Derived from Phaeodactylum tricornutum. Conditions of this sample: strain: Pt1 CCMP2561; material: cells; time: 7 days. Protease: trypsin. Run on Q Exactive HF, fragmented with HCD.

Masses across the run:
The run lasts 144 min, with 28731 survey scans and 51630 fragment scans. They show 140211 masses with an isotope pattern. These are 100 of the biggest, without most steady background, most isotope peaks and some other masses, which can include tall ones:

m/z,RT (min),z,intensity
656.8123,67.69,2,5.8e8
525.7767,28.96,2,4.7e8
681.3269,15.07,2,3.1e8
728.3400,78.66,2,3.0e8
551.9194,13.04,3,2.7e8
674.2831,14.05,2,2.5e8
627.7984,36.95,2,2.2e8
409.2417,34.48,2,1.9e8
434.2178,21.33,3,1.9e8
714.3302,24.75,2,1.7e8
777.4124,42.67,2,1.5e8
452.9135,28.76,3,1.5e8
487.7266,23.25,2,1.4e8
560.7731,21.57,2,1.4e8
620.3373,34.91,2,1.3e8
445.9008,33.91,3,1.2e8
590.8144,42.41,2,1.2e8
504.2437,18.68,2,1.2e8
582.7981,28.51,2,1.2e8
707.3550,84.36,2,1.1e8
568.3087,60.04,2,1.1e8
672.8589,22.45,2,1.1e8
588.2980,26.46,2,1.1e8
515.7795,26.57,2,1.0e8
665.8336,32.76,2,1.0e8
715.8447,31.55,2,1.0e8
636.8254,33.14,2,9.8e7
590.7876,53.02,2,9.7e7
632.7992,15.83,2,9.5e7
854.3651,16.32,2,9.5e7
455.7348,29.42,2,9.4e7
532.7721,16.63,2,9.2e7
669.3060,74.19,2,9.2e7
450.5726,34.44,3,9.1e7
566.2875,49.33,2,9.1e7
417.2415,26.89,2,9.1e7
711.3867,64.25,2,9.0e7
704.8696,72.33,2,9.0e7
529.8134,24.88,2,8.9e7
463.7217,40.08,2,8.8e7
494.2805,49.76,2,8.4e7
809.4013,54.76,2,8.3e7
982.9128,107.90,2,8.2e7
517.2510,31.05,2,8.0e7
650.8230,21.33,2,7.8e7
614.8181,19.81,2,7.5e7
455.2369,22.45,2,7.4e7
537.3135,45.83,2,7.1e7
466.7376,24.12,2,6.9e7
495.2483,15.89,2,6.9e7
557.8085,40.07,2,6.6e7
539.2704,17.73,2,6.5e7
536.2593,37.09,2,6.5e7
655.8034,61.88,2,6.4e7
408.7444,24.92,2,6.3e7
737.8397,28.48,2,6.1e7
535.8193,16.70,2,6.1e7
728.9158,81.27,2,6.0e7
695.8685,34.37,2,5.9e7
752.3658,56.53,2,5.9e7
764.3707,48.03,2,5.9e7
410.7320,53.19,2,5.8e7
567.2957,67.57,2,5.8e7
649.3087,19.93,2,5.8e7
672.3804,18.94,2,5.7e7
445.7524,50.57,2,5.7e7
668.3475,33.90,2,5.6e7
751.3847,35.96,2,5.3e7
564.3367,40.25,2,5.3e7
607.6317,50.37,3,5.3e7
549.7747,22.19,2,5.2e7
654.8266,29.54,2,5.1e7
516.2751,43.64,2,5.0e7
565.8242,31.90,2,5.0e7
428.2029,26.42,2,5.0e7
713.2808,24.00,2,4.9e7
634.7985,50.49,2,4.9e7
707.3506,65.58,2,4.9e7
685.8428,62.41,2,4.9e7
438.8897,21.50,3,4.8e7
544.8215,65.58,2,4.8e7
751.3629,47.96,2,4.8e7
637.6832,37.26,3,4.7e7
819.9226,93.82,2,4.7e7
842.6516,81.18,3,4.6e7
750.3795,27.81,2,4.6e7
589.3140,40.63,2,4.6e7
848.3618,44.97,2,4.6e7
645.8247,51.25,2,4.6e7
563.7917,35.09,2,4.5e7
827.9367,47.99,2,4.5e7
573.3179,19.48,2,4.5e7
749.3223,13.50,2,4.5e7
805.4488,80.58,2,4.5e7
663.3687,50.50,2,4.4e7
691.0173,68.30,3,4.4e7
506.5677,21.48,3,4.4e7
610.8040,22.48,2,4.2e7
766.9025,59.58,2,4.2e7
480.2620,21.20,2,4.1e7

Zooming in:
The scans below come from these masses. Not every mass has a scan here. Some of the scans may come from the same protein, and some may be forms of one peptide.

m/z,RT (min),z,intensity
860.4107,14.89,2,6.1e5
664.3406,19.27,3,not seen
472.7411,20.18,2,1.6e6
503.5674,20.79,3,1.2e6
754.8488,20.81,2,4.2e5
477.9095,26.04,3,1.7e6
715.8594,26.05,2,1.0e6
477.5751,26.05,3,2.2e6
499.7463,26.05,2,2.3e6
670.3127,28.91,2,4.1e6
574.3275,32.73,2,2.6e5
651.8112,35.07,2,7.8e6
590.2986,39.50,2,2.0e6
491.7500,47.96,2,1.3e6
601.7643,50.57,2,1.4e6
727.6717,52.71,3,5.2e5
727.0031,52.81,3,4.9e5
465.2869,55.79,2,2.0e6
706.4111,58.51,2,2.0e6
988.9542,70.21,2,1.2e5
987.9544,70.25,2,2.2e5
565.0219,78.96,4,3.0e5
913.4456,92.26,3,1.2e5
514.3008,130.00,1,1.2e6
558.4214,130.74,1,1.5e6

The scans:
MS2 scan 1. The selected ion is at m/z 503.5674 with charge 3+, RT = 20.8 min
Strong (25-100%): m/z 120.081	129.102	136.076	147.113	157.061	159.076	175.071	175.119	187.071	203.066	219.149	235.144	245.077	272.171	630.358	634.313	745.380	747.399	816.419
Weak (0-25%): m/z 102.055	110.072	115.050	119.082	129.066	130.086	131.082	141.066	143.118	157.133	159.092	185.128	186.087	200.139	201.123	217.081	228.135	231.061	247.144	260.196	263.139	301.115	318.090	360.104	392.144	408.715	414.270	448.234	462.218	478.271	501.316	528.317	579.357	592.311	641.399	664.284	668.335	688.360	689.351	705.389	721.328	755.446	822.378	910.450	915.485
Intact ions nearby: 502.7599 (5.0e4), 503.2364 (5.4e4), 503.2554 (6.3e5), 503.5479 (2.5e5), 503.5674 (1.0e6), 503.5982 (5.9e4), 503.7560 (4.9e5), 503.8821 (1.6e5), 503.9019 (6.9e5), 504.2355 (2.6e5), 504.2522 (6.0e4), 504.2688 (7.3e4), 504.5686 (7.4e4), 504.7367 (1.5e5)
Best hit: SDDEFVADETKPR
P(correct): 0.99
Next best: nothing close
From: SUF system FeS cluster assembly SufBD core domain-containing protein (PTTT1_LOCUS32182, A0A8J9X561)
Fragment matches:
ion	m/z
imm E	102.055
imm F	120.081
a(2)	175.071
y(1)	175.119
b(2)	203.066
y(2)	272.171
b(3)	318.090
internal DDE	360.104
internal DEF	392.144
y(7)^2	408.715
y(4)	501.316
y(5)	630.358
y(6)	745.380
y(7)	816.419
y(8)	915.485

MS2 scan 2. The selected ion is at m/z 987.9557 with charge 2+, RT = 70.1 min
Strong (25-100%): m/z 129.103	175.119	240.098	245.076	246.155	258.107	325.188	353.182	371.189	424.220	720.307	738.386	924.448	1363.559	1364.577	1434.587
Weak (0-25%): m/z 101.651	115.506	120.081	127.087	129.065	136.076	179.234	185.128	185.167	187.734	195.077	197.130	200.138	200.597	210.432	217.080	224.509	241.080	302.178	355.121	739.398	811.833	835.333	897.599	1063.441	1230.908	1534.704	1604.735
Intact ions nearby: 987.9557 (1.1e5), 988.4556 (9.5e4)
Best hit: EQLAVAGGWLDDNAC[Carbamidomethyl]EAR
P(correct): 0.99
Next best: nothing close
From: SUF system FeS cluster assembly SufBD core domain-containing protein (PTTT1_LOCUS32182, A0A8J9X561)
Fragment matches:
ion	m/z
internal AG	129.065
y(1)	175.119
internal LA	185.128
b(2)-18	240.098
b(2)-17	241.080
y(2)	246.155
b(2)	258.107
b(3)-18	353.182
b(3)	371.189
b(4)-18	424.220
y(6)	720.307
y(7)	835.333
y(9)	1063.441
y(12)	1363.559
y(13)	1434.587

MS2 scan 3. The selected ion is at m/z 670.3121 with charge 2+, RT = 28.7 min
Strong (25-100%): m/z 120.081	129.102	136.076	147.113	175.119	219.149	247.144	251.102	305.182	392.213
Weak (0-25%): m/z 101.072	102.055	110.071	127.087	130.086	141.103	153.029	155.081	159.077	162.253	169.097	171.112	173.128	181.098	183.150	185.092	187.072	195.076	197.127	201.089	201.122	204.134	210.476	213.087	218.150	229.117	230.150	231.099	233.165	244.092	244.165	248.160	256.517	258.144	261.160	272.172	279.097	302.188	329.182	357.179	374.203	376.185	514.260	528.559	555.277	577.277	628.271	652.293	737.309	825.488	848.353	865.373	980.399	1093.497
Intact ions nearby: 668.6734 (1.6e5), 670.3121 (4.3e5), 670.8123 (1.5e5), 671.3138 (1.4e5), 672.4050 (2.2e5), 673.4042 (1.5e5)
Best hit: VFLDQC[Carbamidomethyl]TEEAK
P(correct): 0.99
Next best: nothing close
From: Obg-like ATPase homolog (PHATRDRAFT_23371, B7GBB5)
Fragment matches:
ion	m/z
imm Q	101.072
imm E	102.055
imm F	120.081
y(1)-18	129.102
y(1)-17	130.086
y(1)	147.113
y(2)-17	201.122
y(2)	218.150
a(2)	219.149
b(2)	247.144
y(3)-18	329.182
internal LDQ	357.179
internal FLD	376.185
y(5)	577.277
y(6)	737.309
y(7)-17	848.353
y(7)	865.373
y(8)	980.399

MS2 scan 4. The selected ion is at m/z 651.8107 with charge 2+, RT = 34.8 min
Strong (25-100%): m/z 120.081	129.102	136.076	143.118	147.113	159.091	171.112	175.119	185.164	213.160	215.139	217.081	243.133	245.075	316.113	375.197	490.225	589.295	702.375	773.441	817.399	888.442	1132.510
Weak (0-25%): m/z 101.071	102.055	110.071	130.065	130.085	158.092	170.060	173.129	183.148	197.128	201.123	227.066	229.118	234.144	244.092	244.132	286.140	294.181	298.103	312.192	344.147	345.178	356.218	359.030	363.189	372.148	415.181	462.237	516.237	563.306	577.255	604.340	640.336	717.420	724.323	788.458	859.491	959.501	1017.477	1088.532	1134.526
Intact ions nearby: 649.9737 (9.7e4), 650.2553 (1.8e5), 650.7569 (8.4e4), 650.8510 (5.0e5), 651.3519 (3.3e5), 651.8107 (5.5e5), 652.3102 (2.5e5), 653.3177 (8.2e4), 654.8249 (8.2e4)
Best hit: AVDEADLVDAER
P(correct): 0.99
Next best: nothing close
From: KOW domain-containing protein (PHATRDRAFT_17846, B7FQQ4)
Fragment matches:
ion	m/z
imm E	102.055
a(2)	143.118
y(1)-17	158.092
b(2)	171.112
y(1)	175.119
b(3)	286.140
internal DEA-18	298.103
internal DEA	316.113
internal VDE	344.147
y(3)	375.197
b(4)	415.181
y(4)	490.225
y(5)	589.295
y(6)	702.375
y(7)	817.399
y(8)	888.442
y(9)	1017.477
y(10)	1132.510
Another precursor seems to contribute: LVEDAPITVESK, 2+, precursor 650.85. Ions: y(1) 147.113, b(2) 213.160, y(2) 234.144, y(3) 363.189, y(5) 563.306, y(7) 773.441, y(9) 959.501

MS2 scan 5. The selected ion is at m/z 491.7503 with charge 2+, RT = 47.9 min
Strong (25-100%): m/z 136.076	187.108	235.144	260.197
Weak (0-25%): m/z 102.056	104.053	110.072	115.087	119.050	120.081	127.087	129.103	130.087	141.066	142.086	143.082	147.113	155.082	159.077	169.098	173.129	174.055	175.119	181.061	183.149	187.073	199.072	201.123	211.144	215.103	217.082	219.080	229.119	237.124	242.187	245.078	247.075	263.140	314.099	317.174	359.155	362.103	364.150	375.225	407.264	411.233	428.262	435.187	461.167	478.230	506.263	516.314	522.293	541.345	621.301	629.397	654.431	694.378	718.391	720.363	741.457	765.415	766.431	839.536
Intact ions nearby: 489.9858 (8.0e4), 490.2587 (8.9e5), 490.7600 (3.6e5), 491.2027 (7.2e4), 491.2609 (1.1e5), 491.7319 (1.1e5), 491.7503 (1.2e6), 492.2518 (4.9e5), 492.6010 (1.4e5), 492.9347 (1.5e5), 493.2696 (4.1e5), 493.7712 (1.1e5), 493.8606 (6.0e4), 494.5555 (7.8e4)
Best hit: YVVDMDLK
P(correct): 0.99
Next best: nothing close
From: KOW domain-containing protein (PHATRDRAFT_17846, B7FQQ4)
Fragment matches:
ion	m/z
imm M	104.053
y(1)-18	129.103
y(1)-17	130.087
imm Y	136.076
y(1)	147.113
a(2)	235.144
y(2)-18	242.187
y(2)	260.197
b(2)	263.140
internal DMD	362.103
y(3)	375.225
y(4)	506.263
y(6)	720.363

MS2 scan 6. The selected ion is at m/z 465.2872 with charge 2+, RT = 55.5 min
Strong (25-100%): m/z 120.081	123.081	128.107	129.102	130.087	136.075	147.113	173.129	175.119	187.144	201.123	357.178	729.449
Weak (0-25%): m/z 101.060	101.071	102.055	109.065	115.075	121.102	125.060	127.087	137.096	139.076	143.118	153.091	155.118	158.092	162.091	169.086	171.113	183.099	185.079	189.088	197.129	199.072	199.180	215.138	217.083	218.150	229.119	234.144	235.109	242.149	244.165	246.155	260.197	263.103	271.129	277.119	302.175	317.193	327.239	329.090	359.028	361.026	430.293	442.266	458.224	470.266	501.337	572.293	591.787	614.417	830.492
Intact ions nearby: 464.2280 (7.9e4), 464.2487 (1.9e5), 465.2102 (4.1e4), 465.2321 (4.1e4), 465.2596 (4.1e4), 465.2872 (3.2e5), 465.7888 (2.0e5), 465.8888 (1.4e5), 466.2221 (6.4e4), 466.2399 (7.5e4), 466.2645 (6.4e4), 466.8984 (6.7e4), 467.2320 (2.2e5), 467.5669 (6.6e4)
Best hit: VTDIAGLIK
P(correct): 0.99
Next best: nothing close
From: Obg-like ATPase homolog (PHATRDRAFT_23371, B7GBB5)
Fragment matches:
ion	m/z
y(1)-18	129.102
y(1)-17	130.087
y(1)	147.113
a(2)	173.129
b(2)	201.123
internal IAG	242.149
y(2)	260.197
internal DIAG	357.178
y(5)	501.337
y(6)	614.417
y(7)	729.449
y(8)	830.492

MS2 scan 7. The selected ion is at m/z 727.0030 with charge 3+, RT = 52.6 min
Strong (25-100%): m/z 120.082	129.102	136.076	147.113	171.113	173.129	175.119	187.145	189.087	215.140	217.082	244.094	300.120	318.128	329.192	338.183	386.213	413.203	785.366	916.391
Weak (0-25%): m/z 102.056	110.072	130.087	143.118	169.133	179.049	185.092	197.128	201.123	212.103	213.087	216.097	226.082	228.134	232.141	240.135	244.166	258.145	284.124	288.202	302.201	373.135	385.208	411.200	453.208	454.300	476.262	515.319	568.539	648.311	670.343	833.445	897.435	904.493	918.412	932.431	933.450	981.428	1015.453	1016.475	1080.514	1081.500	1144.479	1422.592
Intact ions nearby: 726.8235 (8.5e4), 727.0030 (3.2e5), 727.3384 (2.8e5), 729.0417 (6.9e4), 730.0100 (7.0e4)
Best hit: SETLVAGVDYEVPNHDDYR
P(correct): 0.99
Next best: nothing close
From: SUF system FeS cluster assembly SufBD core domain-containing protein (PTTT1_LOCUS32182, A0A8J9X561)
Fragment matches:
ion	m/z
imm E	102.056
imm H	110.072
imm Y	136.076
y(1)	175.119
a(2)	189.087
b(2)	217.082
internal VAG	228.134
b(3)-18	300.120
b(3)	318.128
y(2)	338.183
b(4)-18	413.203
y(3)	453.208
y(7)	916.391
y(8)	1015.453
y(11)	1422.592

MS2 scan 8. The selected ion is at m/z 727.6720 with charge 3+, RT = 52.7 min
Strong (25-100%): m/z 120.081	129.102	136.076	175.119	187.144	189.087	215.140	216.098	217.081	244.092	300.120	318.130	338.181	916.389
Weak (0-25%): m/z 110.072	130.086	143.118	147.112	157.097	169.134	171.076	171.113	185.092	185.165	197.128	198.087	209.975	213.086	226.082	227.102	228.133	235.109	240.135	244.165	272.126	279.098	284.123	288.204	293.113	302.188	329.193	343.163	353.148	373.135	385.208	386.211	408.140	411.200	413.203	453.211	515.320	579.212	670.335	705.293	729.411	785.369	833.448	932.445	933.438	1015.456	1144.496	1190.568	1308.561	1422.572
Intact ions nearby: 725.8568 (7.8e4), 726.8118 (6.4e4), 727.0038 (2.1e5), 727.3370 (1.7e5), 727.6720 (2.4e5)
Best hit: SETLVAGVDYEVPNHDDYR selected as M+2
P(correct): 0.99
Next best: nothing close
From: SUF system FeS cluster assembly SufBD core domain-containing protein (PTTT1_LOCUS32182, A0A8J9X561)
Fragment matches:
ion	m/z
imm H	110.072
internal GV-28	129.102
imm Y	136.076
internal VA-28	143.118
internal GV	157.097
internal VP-28	169.134
internal VA	171.113
y(1)	175.119
internal TL-28	187.144
a(2)	189.087
internal VP	197.128
internal TL	215.140
b(2)	217.081
internal VAG	228.133
internal GVD	272.126
internal DY	279.098
internal YE	293.113
b(3)-18	300.120
b(3)	318.130
y(2)	338.181
internal AGVD	343.163
y(5)^2	353.148
internal DYE	408.140
b(4)-18	413.203
y(3)	453.211
internal PNHDD	579.212
y(5)	705.293
y(7)	916.389
y(8)	1015.456
y(9)	1144.496

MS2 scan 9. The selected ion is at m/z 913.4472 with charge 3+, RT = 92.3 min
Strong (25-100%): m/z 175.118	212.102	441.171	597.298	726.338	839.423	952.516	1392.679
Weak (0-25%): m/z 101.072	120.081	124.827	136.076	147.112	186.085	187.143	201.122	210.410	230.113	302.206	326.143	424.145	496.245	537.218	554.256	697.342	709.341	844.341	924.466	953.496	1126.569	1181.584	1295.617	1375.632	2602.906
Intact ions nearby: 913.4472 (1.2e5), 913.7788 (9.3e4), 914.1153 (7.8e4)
Best hit: LTDGFTDELASPVPNNDILETSYAR
P(correct): 0.90
Next best: nothing close
From: SUF system FeS cluster assembly SufBD core domain-containing protein (PTTT1_LOCUS32182, A0A8J9X561)
Fragment matches:
ion	m/z
imm F	120.081
imm Y	136.076
y(1)	175.118
a(2)	187.143
internal PN	212.102
internal PNN	326.143
internal PNND	441.171
y(4)	496.245
internal PNNDI	554.256
y(5)	597.298
y(6)	726.338
y(7)	839.423
y(8)	952.516
y(10)	1181.584
y(11)	1295.617
y(12)-17	1375.632
y(12)	1392.679

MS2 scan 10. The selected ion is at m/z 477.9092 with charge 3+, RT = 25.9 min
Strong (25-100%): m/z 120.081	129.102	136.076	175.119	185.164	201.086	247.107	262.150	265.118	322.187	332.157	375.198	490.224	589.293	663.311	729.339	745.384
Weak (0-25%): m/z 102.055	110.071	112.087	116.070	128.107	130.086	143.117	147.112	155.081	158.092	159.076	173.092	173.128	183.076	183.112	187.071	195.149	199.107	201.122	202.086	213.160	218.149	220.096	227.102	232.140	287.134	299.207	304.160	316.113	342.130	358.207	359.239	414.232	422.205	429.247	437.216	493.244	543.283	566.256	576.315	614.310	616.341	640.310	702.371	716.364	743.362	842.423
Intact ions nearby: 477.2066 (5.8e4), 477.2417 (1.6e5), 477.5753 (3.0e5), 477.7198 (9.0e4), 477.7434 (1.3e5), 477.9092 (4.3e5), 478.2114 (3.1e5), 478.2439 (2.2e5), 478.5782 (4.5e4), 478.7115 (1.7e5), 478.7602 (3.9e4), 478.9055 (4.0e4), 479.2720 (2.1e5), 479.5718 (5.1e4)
Best hit: KAVDEADLVDAER selected as M+1
P(correct): 0.99
Next best: nothing close
From: KOW domain-containing protein (PHATRDRAFT_17846, B7FQQ4)
Fragment matches:
ion	m/z
imm E	102.055
imm R-17	112.087
y(1)-17	158.092
y(1)	175.119
b(2)-17	183.112
b(4)-17^2	199.107
y(2)-17	287.134
b(3)	299.207
y(2)	304.160
internal DEA	316.113
y(3)	375.198
b(4)	414.232
y(4)	490.224
y(5)	589.293
b(6)	614.310
y(6)	702.371
b(7)	729.339
b(8)	842.423

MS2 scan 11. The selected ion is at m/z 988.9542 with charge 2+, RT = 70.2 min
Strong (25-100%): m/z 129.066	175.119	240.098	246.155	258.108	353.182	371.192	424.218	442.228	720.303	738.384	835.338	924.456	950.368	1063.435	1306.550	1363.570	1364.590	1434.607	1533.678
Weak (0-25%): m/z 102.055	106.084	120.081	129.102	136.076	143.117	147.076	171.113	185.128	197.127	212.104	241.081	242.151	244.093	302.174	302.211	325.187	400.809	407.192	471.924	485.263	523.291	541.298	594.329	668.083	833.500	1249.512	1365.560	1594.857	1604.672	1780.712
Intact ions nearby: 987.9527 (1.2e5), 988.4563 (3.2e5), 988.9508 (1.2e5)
Best hit: EQLAVAGGWLDDNAC[Carbamidomethyl]EAR selected as M+2
P(correct): 0.99
Next best: nothing close
From: SUF system FeS cluster assembly SufBD core domain-containing protein (PTTT1_LOCUS32182, A0A8J9X561)
Fragment matches:
ion	m/z
a(1)	102.055
internal AG	129.066
internal AV-28	143.117
internal AV	171.113
y(1)	175.119
internal LA	185.128
b(2)-18	240.098
b(2)-17	241.081
internal QL	242.151
y(2)	246.155
b(2)	258.108
b(3)-18	353.182
b(3)	371.192
b(4)-18	424.218
b(4)	442.228
b(5)-18	523.291
b(5)	541.298
b(6)-18	594.329
y(6)	720.303
y(7)	835.338
y(8)	950.368
y(11)	1306.550
y(12)	1363.570
y(13)	1434.607
y(14)	1533.678

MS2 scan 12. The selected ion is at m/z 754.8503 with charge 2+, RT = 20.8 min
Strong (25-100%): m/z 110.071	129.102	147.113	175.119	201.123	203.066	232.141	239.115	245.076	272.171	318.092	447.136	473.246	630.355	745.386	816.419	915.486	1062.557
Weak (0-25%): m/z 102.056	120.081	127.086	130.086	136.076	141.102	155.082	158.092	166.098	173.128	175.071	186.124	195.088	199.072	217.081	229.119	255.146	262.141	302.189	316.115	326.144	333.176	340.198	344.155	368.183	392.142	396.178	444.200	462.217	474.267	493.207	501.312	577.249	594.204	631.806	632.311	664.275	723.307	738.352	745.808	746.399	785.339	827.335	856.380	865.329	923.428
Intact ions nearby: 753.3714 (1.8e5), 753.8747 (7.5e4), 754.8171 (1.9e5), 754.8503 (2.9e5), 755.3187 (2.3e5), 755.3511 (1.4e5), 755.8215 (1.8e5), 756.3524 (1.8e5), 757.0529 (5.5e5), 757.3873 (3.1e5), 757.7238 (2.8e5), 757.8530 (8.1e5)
Same neutral mass as scan 1, at another charge and at about the same time. Shared peaks include that scan's b(3), y(1), y(2), y(4), y(5), y(6), y(7) and y(8).
Best hit: SDDEFVADETKPR
P(correct): 0.99
Next best: nothing close
From: SUF system FeS cluster assembly SufBD core domain-containing protein (PTTT1_LOCUS32182, A0A8J9X561)
Fragment matches:
ion	m/z
imm E	102.056
imm F	120.081
y(1)-17	158.092
a(2)	175.071
y(1)	175.119
b(2)	203.066
y(2)-17	255.146
y(2)	272.171
internal ADE	316.115
b(3)	318.092
internal DEF	392.142
b(4)	447.136
y(4)	501.312
b(5)	594.204
y(5)	630.355
y(6)	745.386
y(7)	816.419
y(8)	915.486
y(9)	1062.557
Another precursor seems to contribute: HTAGEWYSDEADK, 2+, precursor 754.82. Ions: y(1) 147.113, b(2) 239.115, y(2) 262.141, y(3) 333.176, y(4) 462.217, y(5) 577.249, y(6) 664.275, y(7) 827.335

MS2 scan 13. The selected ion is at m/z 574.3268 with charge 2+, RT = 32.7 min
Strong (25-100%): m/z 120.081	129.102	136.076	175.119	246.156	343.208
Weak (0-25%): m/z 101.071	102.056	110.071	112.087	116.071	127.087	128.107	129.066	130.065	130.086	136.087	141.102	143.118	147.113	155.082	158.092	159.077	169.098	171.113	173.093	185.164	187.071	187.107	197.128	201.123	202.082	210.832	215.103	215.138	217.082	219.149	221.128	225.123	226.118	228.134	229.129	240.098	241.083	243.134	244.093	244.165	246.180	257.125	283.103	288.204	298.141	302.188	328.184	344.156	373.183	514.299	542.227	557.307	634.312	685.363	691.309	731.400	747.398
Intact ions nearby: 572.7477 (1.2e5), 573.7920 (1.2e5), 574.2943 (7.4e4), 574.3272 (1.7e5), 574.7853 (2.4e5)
Best hit: not identified

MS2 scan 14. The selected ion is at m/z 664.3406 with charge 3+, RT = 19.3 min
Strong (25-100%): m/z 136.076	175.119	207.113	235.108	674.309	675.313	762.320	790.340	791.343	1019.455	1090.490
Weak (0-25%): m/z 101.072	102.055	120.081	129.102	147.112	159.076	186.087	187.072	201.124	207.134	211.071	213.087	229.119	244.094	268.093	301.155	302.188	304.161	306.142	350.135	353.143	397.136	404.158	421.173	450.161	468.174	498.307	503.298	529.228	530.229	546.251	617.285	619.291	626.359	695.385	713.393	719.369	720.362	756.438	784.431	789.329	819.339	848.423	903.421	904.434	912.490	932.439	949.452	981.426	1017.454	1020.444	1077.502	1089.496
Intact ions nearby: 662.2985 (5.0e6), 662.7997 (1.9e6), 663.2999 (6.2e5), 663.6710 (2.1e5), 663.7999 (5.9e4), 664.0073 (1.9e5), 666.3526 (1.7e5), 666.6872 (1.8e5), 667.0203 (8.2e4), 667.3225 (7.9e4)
Best hit: IRVEQSAQQTESEQLSR selected as M+2
P(correct): 0.90
Next best: nothing close
From: SUF system FeS cluster assembly SufBD core domain-containing protein (PTTT1_LOCUS32182, A0A8J9X561)
Fragment matches:
ion	m/z
imm Q	101.072
imm E	102.055
y(1)	175.119
b(4)	498.307
y(4)	503.298
b(5)	626.359
b(6)-18	695.385
b(6)	713.393
y(6)	719.369
a(7)	756.438
b(7)	784.431
y(7)	848.423
b(8)	912.490
y(8)-17	932.439
y(8)	949.452
y(9)	1077.502

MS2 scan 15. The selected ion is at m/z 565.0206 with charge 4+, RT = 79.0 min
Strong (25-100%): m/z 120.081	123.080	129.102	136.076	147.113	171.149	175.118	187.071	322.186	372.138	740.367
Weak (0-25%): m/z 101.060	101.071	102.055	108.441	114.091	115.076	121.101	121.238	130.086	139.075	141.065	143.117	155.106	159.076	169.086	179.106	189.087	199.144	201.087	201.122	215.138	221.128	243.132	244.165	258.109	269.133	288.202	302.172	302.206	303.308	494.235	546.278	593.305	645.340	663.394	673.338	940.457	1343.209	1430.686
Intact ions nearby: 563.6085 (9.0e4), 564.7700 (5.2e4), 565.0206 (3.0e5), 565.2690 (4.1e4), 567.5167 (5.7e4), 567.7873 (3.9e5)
Best hit: no peptide assigned

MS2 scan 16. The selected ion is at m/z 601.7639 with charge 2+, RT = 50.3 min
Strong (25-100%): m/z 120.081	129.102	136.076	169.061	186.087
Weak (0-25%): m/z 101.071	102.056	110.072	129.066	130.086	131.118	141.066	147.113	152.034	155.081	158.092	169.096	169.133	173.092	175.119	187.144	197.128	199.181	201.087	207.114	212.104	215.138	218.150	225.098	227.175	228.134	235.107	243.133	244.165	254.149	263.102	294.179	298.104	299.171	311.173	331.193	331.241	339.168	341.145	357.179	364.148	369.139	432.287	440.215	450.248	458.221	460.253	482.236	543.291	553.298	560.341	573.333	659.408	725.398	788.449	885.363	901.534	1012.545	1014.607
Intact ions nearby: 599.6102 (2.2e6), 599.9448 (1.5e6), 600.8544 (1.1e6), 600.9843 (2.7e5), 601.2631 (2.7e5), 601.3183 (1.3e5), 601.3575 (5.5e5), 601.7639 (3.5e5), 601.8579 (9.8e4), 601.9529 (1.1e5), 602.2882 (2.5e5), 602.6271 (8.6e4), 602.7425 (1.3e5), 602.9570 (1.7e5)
Best hit: AEVC[Carbamidomethyl]AFDDFK selected as M+1
P(correct): 0.45
Next best: nothing close
From: Obg-like ATPase homolog (PHATRDRAFT_23371, B7GBB5), if the peptide is right
Fragment matches:
ion	m/z
imm E	102.056
imm F	120.081
y(1)-18	129.102
y(1)-17	130.086
y(1)	147.113
a(2)	173.092
b(2)	201.087
y(2)	294.179

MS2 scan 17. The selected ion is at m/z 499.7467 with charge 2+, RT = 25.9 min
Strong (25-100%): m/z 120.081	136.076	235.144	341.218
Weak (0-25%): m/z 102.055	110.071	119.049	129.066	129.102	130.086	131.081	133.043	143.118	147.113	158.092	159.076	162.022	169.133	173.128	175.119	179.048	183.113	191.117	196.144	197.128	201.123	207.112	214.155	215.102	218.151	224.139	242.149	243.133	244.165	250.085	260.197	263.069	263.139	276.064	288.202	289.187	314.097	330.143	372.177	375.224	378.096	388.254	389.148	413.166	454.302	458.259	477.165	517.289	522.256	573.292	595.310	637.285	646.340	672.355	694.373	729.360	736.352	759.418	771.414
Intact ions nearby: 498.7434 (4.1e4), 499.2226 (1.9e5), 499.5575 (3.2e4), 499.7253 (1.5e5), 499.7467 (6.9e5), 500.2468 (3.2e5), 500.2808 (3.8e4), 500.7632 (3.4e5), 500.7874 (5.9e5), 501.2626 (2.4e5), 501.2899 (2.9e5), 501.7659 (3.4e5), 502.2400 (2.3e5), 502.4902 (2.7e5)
Against scan 5, the neutral mass is about 15.99 Da heavier. Recurring here: that scan's b(2), y(1), y(2) and y(3). Moved by the same mass: scan 5's y(4) to 522.256, y(6) to 736.352.
Best hit: YVVDM[Oxidation]DLK
P(correct): 0.99
Next best: nothing close
From: KOW domain-containing protein (PHATRDRAFT_17846, B7FQQ4)
Fragment matches:
ion	m/z
y(1)-18	129.102
y(1)-17	130.086
imm Y	136.076
y(1)	147.113
a(2)	235.144
y(2)	260.197
b(2)	263.139
y(3)	375.224
internal DM[Oxidation]D	378.096
y(4)-64	458.259
internal VDM[Oxidation]D	477.165
y(4)	522.256
y(5)	637.285
y(6)-64	672.355
y(6)	736.352

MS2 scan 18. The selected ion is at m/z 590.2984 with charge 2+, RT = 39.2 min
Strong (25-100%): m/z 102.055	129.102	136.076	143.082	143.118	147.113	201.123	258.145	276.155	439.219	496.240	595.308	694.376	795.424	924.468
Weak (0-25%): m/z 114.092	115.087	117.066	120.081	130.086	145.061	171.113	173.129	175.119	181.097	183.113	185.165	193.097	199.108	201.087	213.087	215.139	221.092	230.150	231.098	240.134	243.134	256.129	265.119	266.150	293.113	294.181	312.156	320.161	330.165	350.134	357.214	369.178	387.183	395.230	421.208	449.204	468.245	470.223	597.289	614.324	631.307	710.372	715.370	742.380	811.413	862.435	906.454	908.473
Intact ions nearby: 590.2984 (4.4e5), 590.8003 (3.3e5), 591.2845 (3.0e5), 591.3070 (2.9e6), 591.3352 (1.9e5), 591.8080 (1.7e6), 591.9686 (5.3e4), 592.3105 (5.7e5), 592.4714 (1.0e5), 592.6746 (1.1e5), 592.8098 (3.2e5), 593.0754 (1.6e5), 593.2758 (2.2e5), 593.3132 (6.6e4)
Best hit: AAEPTLSDTFK
P(correct): 0.99
Next best: nothing close
From: Obg-like ATPase homolog (PHATRDRAFT_23371, B7GBB5)
Fragment matches:
ion	m/z
imm E	102.055
a(2)	115.087
imm F	120.081
y(1)-18	129.102
y(1)-17	130.086
b(2)	143.082
y(1)	147.113
y(2)	294.181
b(4)	369.178
y(3)	395.230
b(5)	470.223
y(5)	597.289
y(6)	710.372
y(7)	811.413
y(8)	908.473

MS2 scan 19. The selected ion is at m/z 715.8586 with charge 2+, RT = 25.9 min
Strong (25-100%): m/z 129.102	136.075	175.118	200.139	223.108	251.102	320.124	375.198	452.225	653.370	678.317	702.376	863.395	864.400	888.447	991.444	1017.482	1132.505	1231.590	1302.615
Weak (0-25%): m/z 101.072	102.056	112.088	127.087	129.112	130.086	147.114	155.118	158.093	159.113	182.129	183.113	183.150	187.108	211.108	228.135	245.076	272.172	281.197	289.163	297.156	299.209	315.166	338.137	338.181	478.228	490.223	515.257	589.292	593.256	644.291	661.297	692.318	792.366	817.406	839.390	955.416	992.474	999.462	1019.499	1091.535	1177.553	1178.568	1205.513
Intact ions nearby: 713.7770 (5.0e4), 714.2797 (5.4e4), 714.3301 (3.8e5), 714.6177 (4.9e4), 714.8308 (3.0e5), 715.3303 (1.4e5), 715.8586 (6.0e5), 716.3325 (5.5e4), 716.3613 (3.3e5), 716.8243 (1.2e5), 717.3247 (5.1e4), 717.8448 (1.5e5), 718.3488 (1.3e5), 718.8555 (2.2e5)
Against scan 4, the neutral mass is about 128.10 Da heavier. Shared peaks include that scan's y(3), y(4), y(5), y(6), y(7), y(8), y(9) and y(10). Shifted by that mass: that scan's b(2) to 299.209 (b(3) here).
Best hit: KAVDEADLVDAER
P(correct): 0.99
Next best: nothing close
From: KOW domain-containing protein (PHATRDRAFT_17846, B7FQQ4)
Fragment matches:
ion	m/z
imm E	102.056
imm R-17	112.088
imm R	129.112
y(1)-17	158.093
y(1)	175.118
b(2)-18	182.129
b(2)-17	183.113
b(2)	200.139
b(3)-18	281.197
b(3)	299.209
y(3)	375.198
y(4)	490.223
y(5)	589.292
y(6)	702.376
y(7)	817.406
y(8)	888.447
y(9)-18	999.462
y(9)	1017.482
y(10)	1132.505
y(11)	1231.590
y(12)	1302.615
Another precursor seems to contribute: SYSVQANPEGGRY, 2+, precursor 714.33. Ions: b(2) 251.102, y(2) 338.181, y(4) 452.225, y(6) 678.317, y(7) 792.366, y(8) 863.395, y(11) 1177.553

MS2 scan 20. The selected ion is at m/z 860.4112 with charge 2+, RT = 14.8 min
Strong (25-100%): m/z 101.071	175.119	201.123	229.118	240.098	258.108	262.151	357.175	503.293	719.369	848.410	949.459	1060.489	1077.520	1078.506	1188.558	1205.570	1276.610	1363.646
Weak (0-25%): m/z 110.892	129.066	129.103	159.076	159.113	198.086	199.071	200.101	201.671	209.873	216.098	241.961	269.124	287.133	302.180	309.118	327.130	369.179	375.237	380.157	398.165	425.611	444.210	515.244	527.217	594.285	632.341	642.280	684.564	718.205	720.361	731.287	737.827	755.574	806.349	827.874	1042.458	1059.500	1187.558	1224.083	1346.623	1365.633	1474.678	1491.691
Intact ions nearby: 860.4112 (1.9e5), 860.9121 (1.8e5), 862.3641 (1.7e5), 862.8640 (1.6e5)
Best hit: VEQSAQQTESEQLSR
P(correct): 0.99
Next best: nothing close
From: SUF system FeS cluster assembly SufBD core domain-containing protein (PTTT1_LOCUS32182, A0A8J9X561)
Fragment matches:
ion	m/z
imm Q	101.071
internal SA	159.076
y(1)	175.119
internal QS-18	198.086
internal AQ	200.101
a(2)	201.123
internal QS	216.098
b(2)	229.118
internal EQ-18	240.098
internal EQ	258.108
y(2)	262.151
internal QSA-18	269.124
internal QSA	287.133
b(3)	357.175
y(3)	375.237
b(4)	444.210
y(4)	503.293
b(5)	515.244
y(10)-18^2	594.285
y(5)	632.341
y(6)	719.369
y(7)	848.410
y(8)	949.459
y(9)-18	1059.500
y(9)-17	1060.489
y(9)	1077.520
y(10)-18	1187.558
y(10)-17	1188.558
y(10)	1205.570
y(11)	1276.610
y(12)-17	1346.623
y(12)	1363.646
y(13)-17	1474.678
y(13)	1491.691

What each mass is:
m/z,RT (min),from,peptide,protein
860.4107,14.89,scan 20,VEQSAQQTESEQLSR,SUF system FeS cluster assembly SufBD core domain-containing protein (A0A8J9X561)
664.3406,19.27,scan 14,IRVEQSAQQTESEQLSR selected as M+2,SUF system FeS cluster assembly SufBD core domain-containing protein (A0A8J9X561)
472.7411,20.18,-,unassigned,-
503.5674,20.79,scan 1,SDDEFVADETKPR,SUF system FeS cluster assembly SufBD core domain-containing protein (A0A8J9X561)
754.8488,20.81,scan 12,SDDEFVADETKPR,SUF system FeS cluster assembly SufBD core domain-containing protein (A0A8J9X561)
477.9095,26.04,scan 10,KAVDEADLVDAER selected as M+1,KOW domain-containing protein (B7FQQ4)
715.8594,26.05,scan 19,KAVDEADLVDAER,KOW domain-containing protein (B7FQQ4)
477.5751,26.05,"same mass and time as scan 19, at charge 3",KAVDEADLVDAER,KOW domain-containing protein (B7FQQ4)
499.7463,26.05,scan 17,YVVDM[Oxidation]DLK,KOW domain-containing protein (B7FQQ4)
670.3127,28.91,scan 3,VFLDQC[Carbamidomethyl]TEEAK,Obg-like ATPase homolog (B7GBB5)
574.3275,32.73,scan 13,unassigned,-
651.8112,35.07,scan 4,AVDEADLVDAER,KOW domain-containing protein (B7FQQ4)
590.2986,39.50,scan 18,AAEPTLSDTFK,Obg-like ATPase homolog (B7GBB5)
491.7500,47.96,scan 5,YVVDMDLK,KOW domain-containing protein (B7FQQ4)
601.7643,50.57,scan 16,AEVC[Carbamidomethyl]AFDDFK selected as M+1 (only a guess),"Obg-like ATPase homolog (B7GBB5), if the peptide is right"
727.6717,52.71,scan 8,SETLVAGVDYEVPNHDDYR selected as M+2,SUF system FeS cluster assembly SufBD core domain-containing protein (A0A8J9X561)
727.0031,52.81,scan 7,SETLVAGVDYEVPNHDDYR,SUF system FeS cluster assembly SufBD core domain-containing protein (A0A8J9X561)
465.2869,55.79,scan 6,VTDIAGLIK,Obg-like ATPase homolog (B7GBB5)
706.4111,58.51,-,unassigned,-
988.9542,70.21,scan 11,EQLAVAGGWLDDNAC[Carbamidomethyl]EAR selected as M+2,SUF system FeS cluster assembly SufBD core domain-containing protein (A0A8J9X561)
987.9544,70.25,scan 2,EQLAVAGGWLDDNAC[Carbamidomethyl]EAR,SUF system FeS cluster assembly SufBD core domain-containing protein (A0A8J9X561)
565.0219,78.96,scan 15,unassigned,-
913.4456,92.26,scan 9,LTDGFTDELASPVPNNDILETSYAR,SUF system FeS cluster assembly SufBD core domain-containing protein (A0A8J9X561)
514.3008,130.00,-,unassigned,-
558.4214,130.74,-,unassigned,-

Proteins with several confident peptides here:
- Scans 1, 2, 7, 8, 9, 11, 12, 14 and 20: 6 peptides of SUF system FeS cluster assembly SufBD core domain-containing protein (PTTT1_LOCUS32182, A0A8J9X561). These scans cover residues 67-85, 210-227, 266-290, 449-461 and 566-582 of its 691 residues.
- Scans 3, 6 and 18: 3 peptides of Obg-like ATPase homolog (PHATRDRAFT_23371, B7GBB5). These scans cover residues 96-104, 186-196 and 294-304 of its 426 residues. Scan 16 may belong here too.
- Scans 4, 5, 10, 17 and 19: 3 peptides of KOW domain-containing protein (PHATRDRAFT_17846, B7FQQ4). These scans cover residues 85-105 of its 145 residues.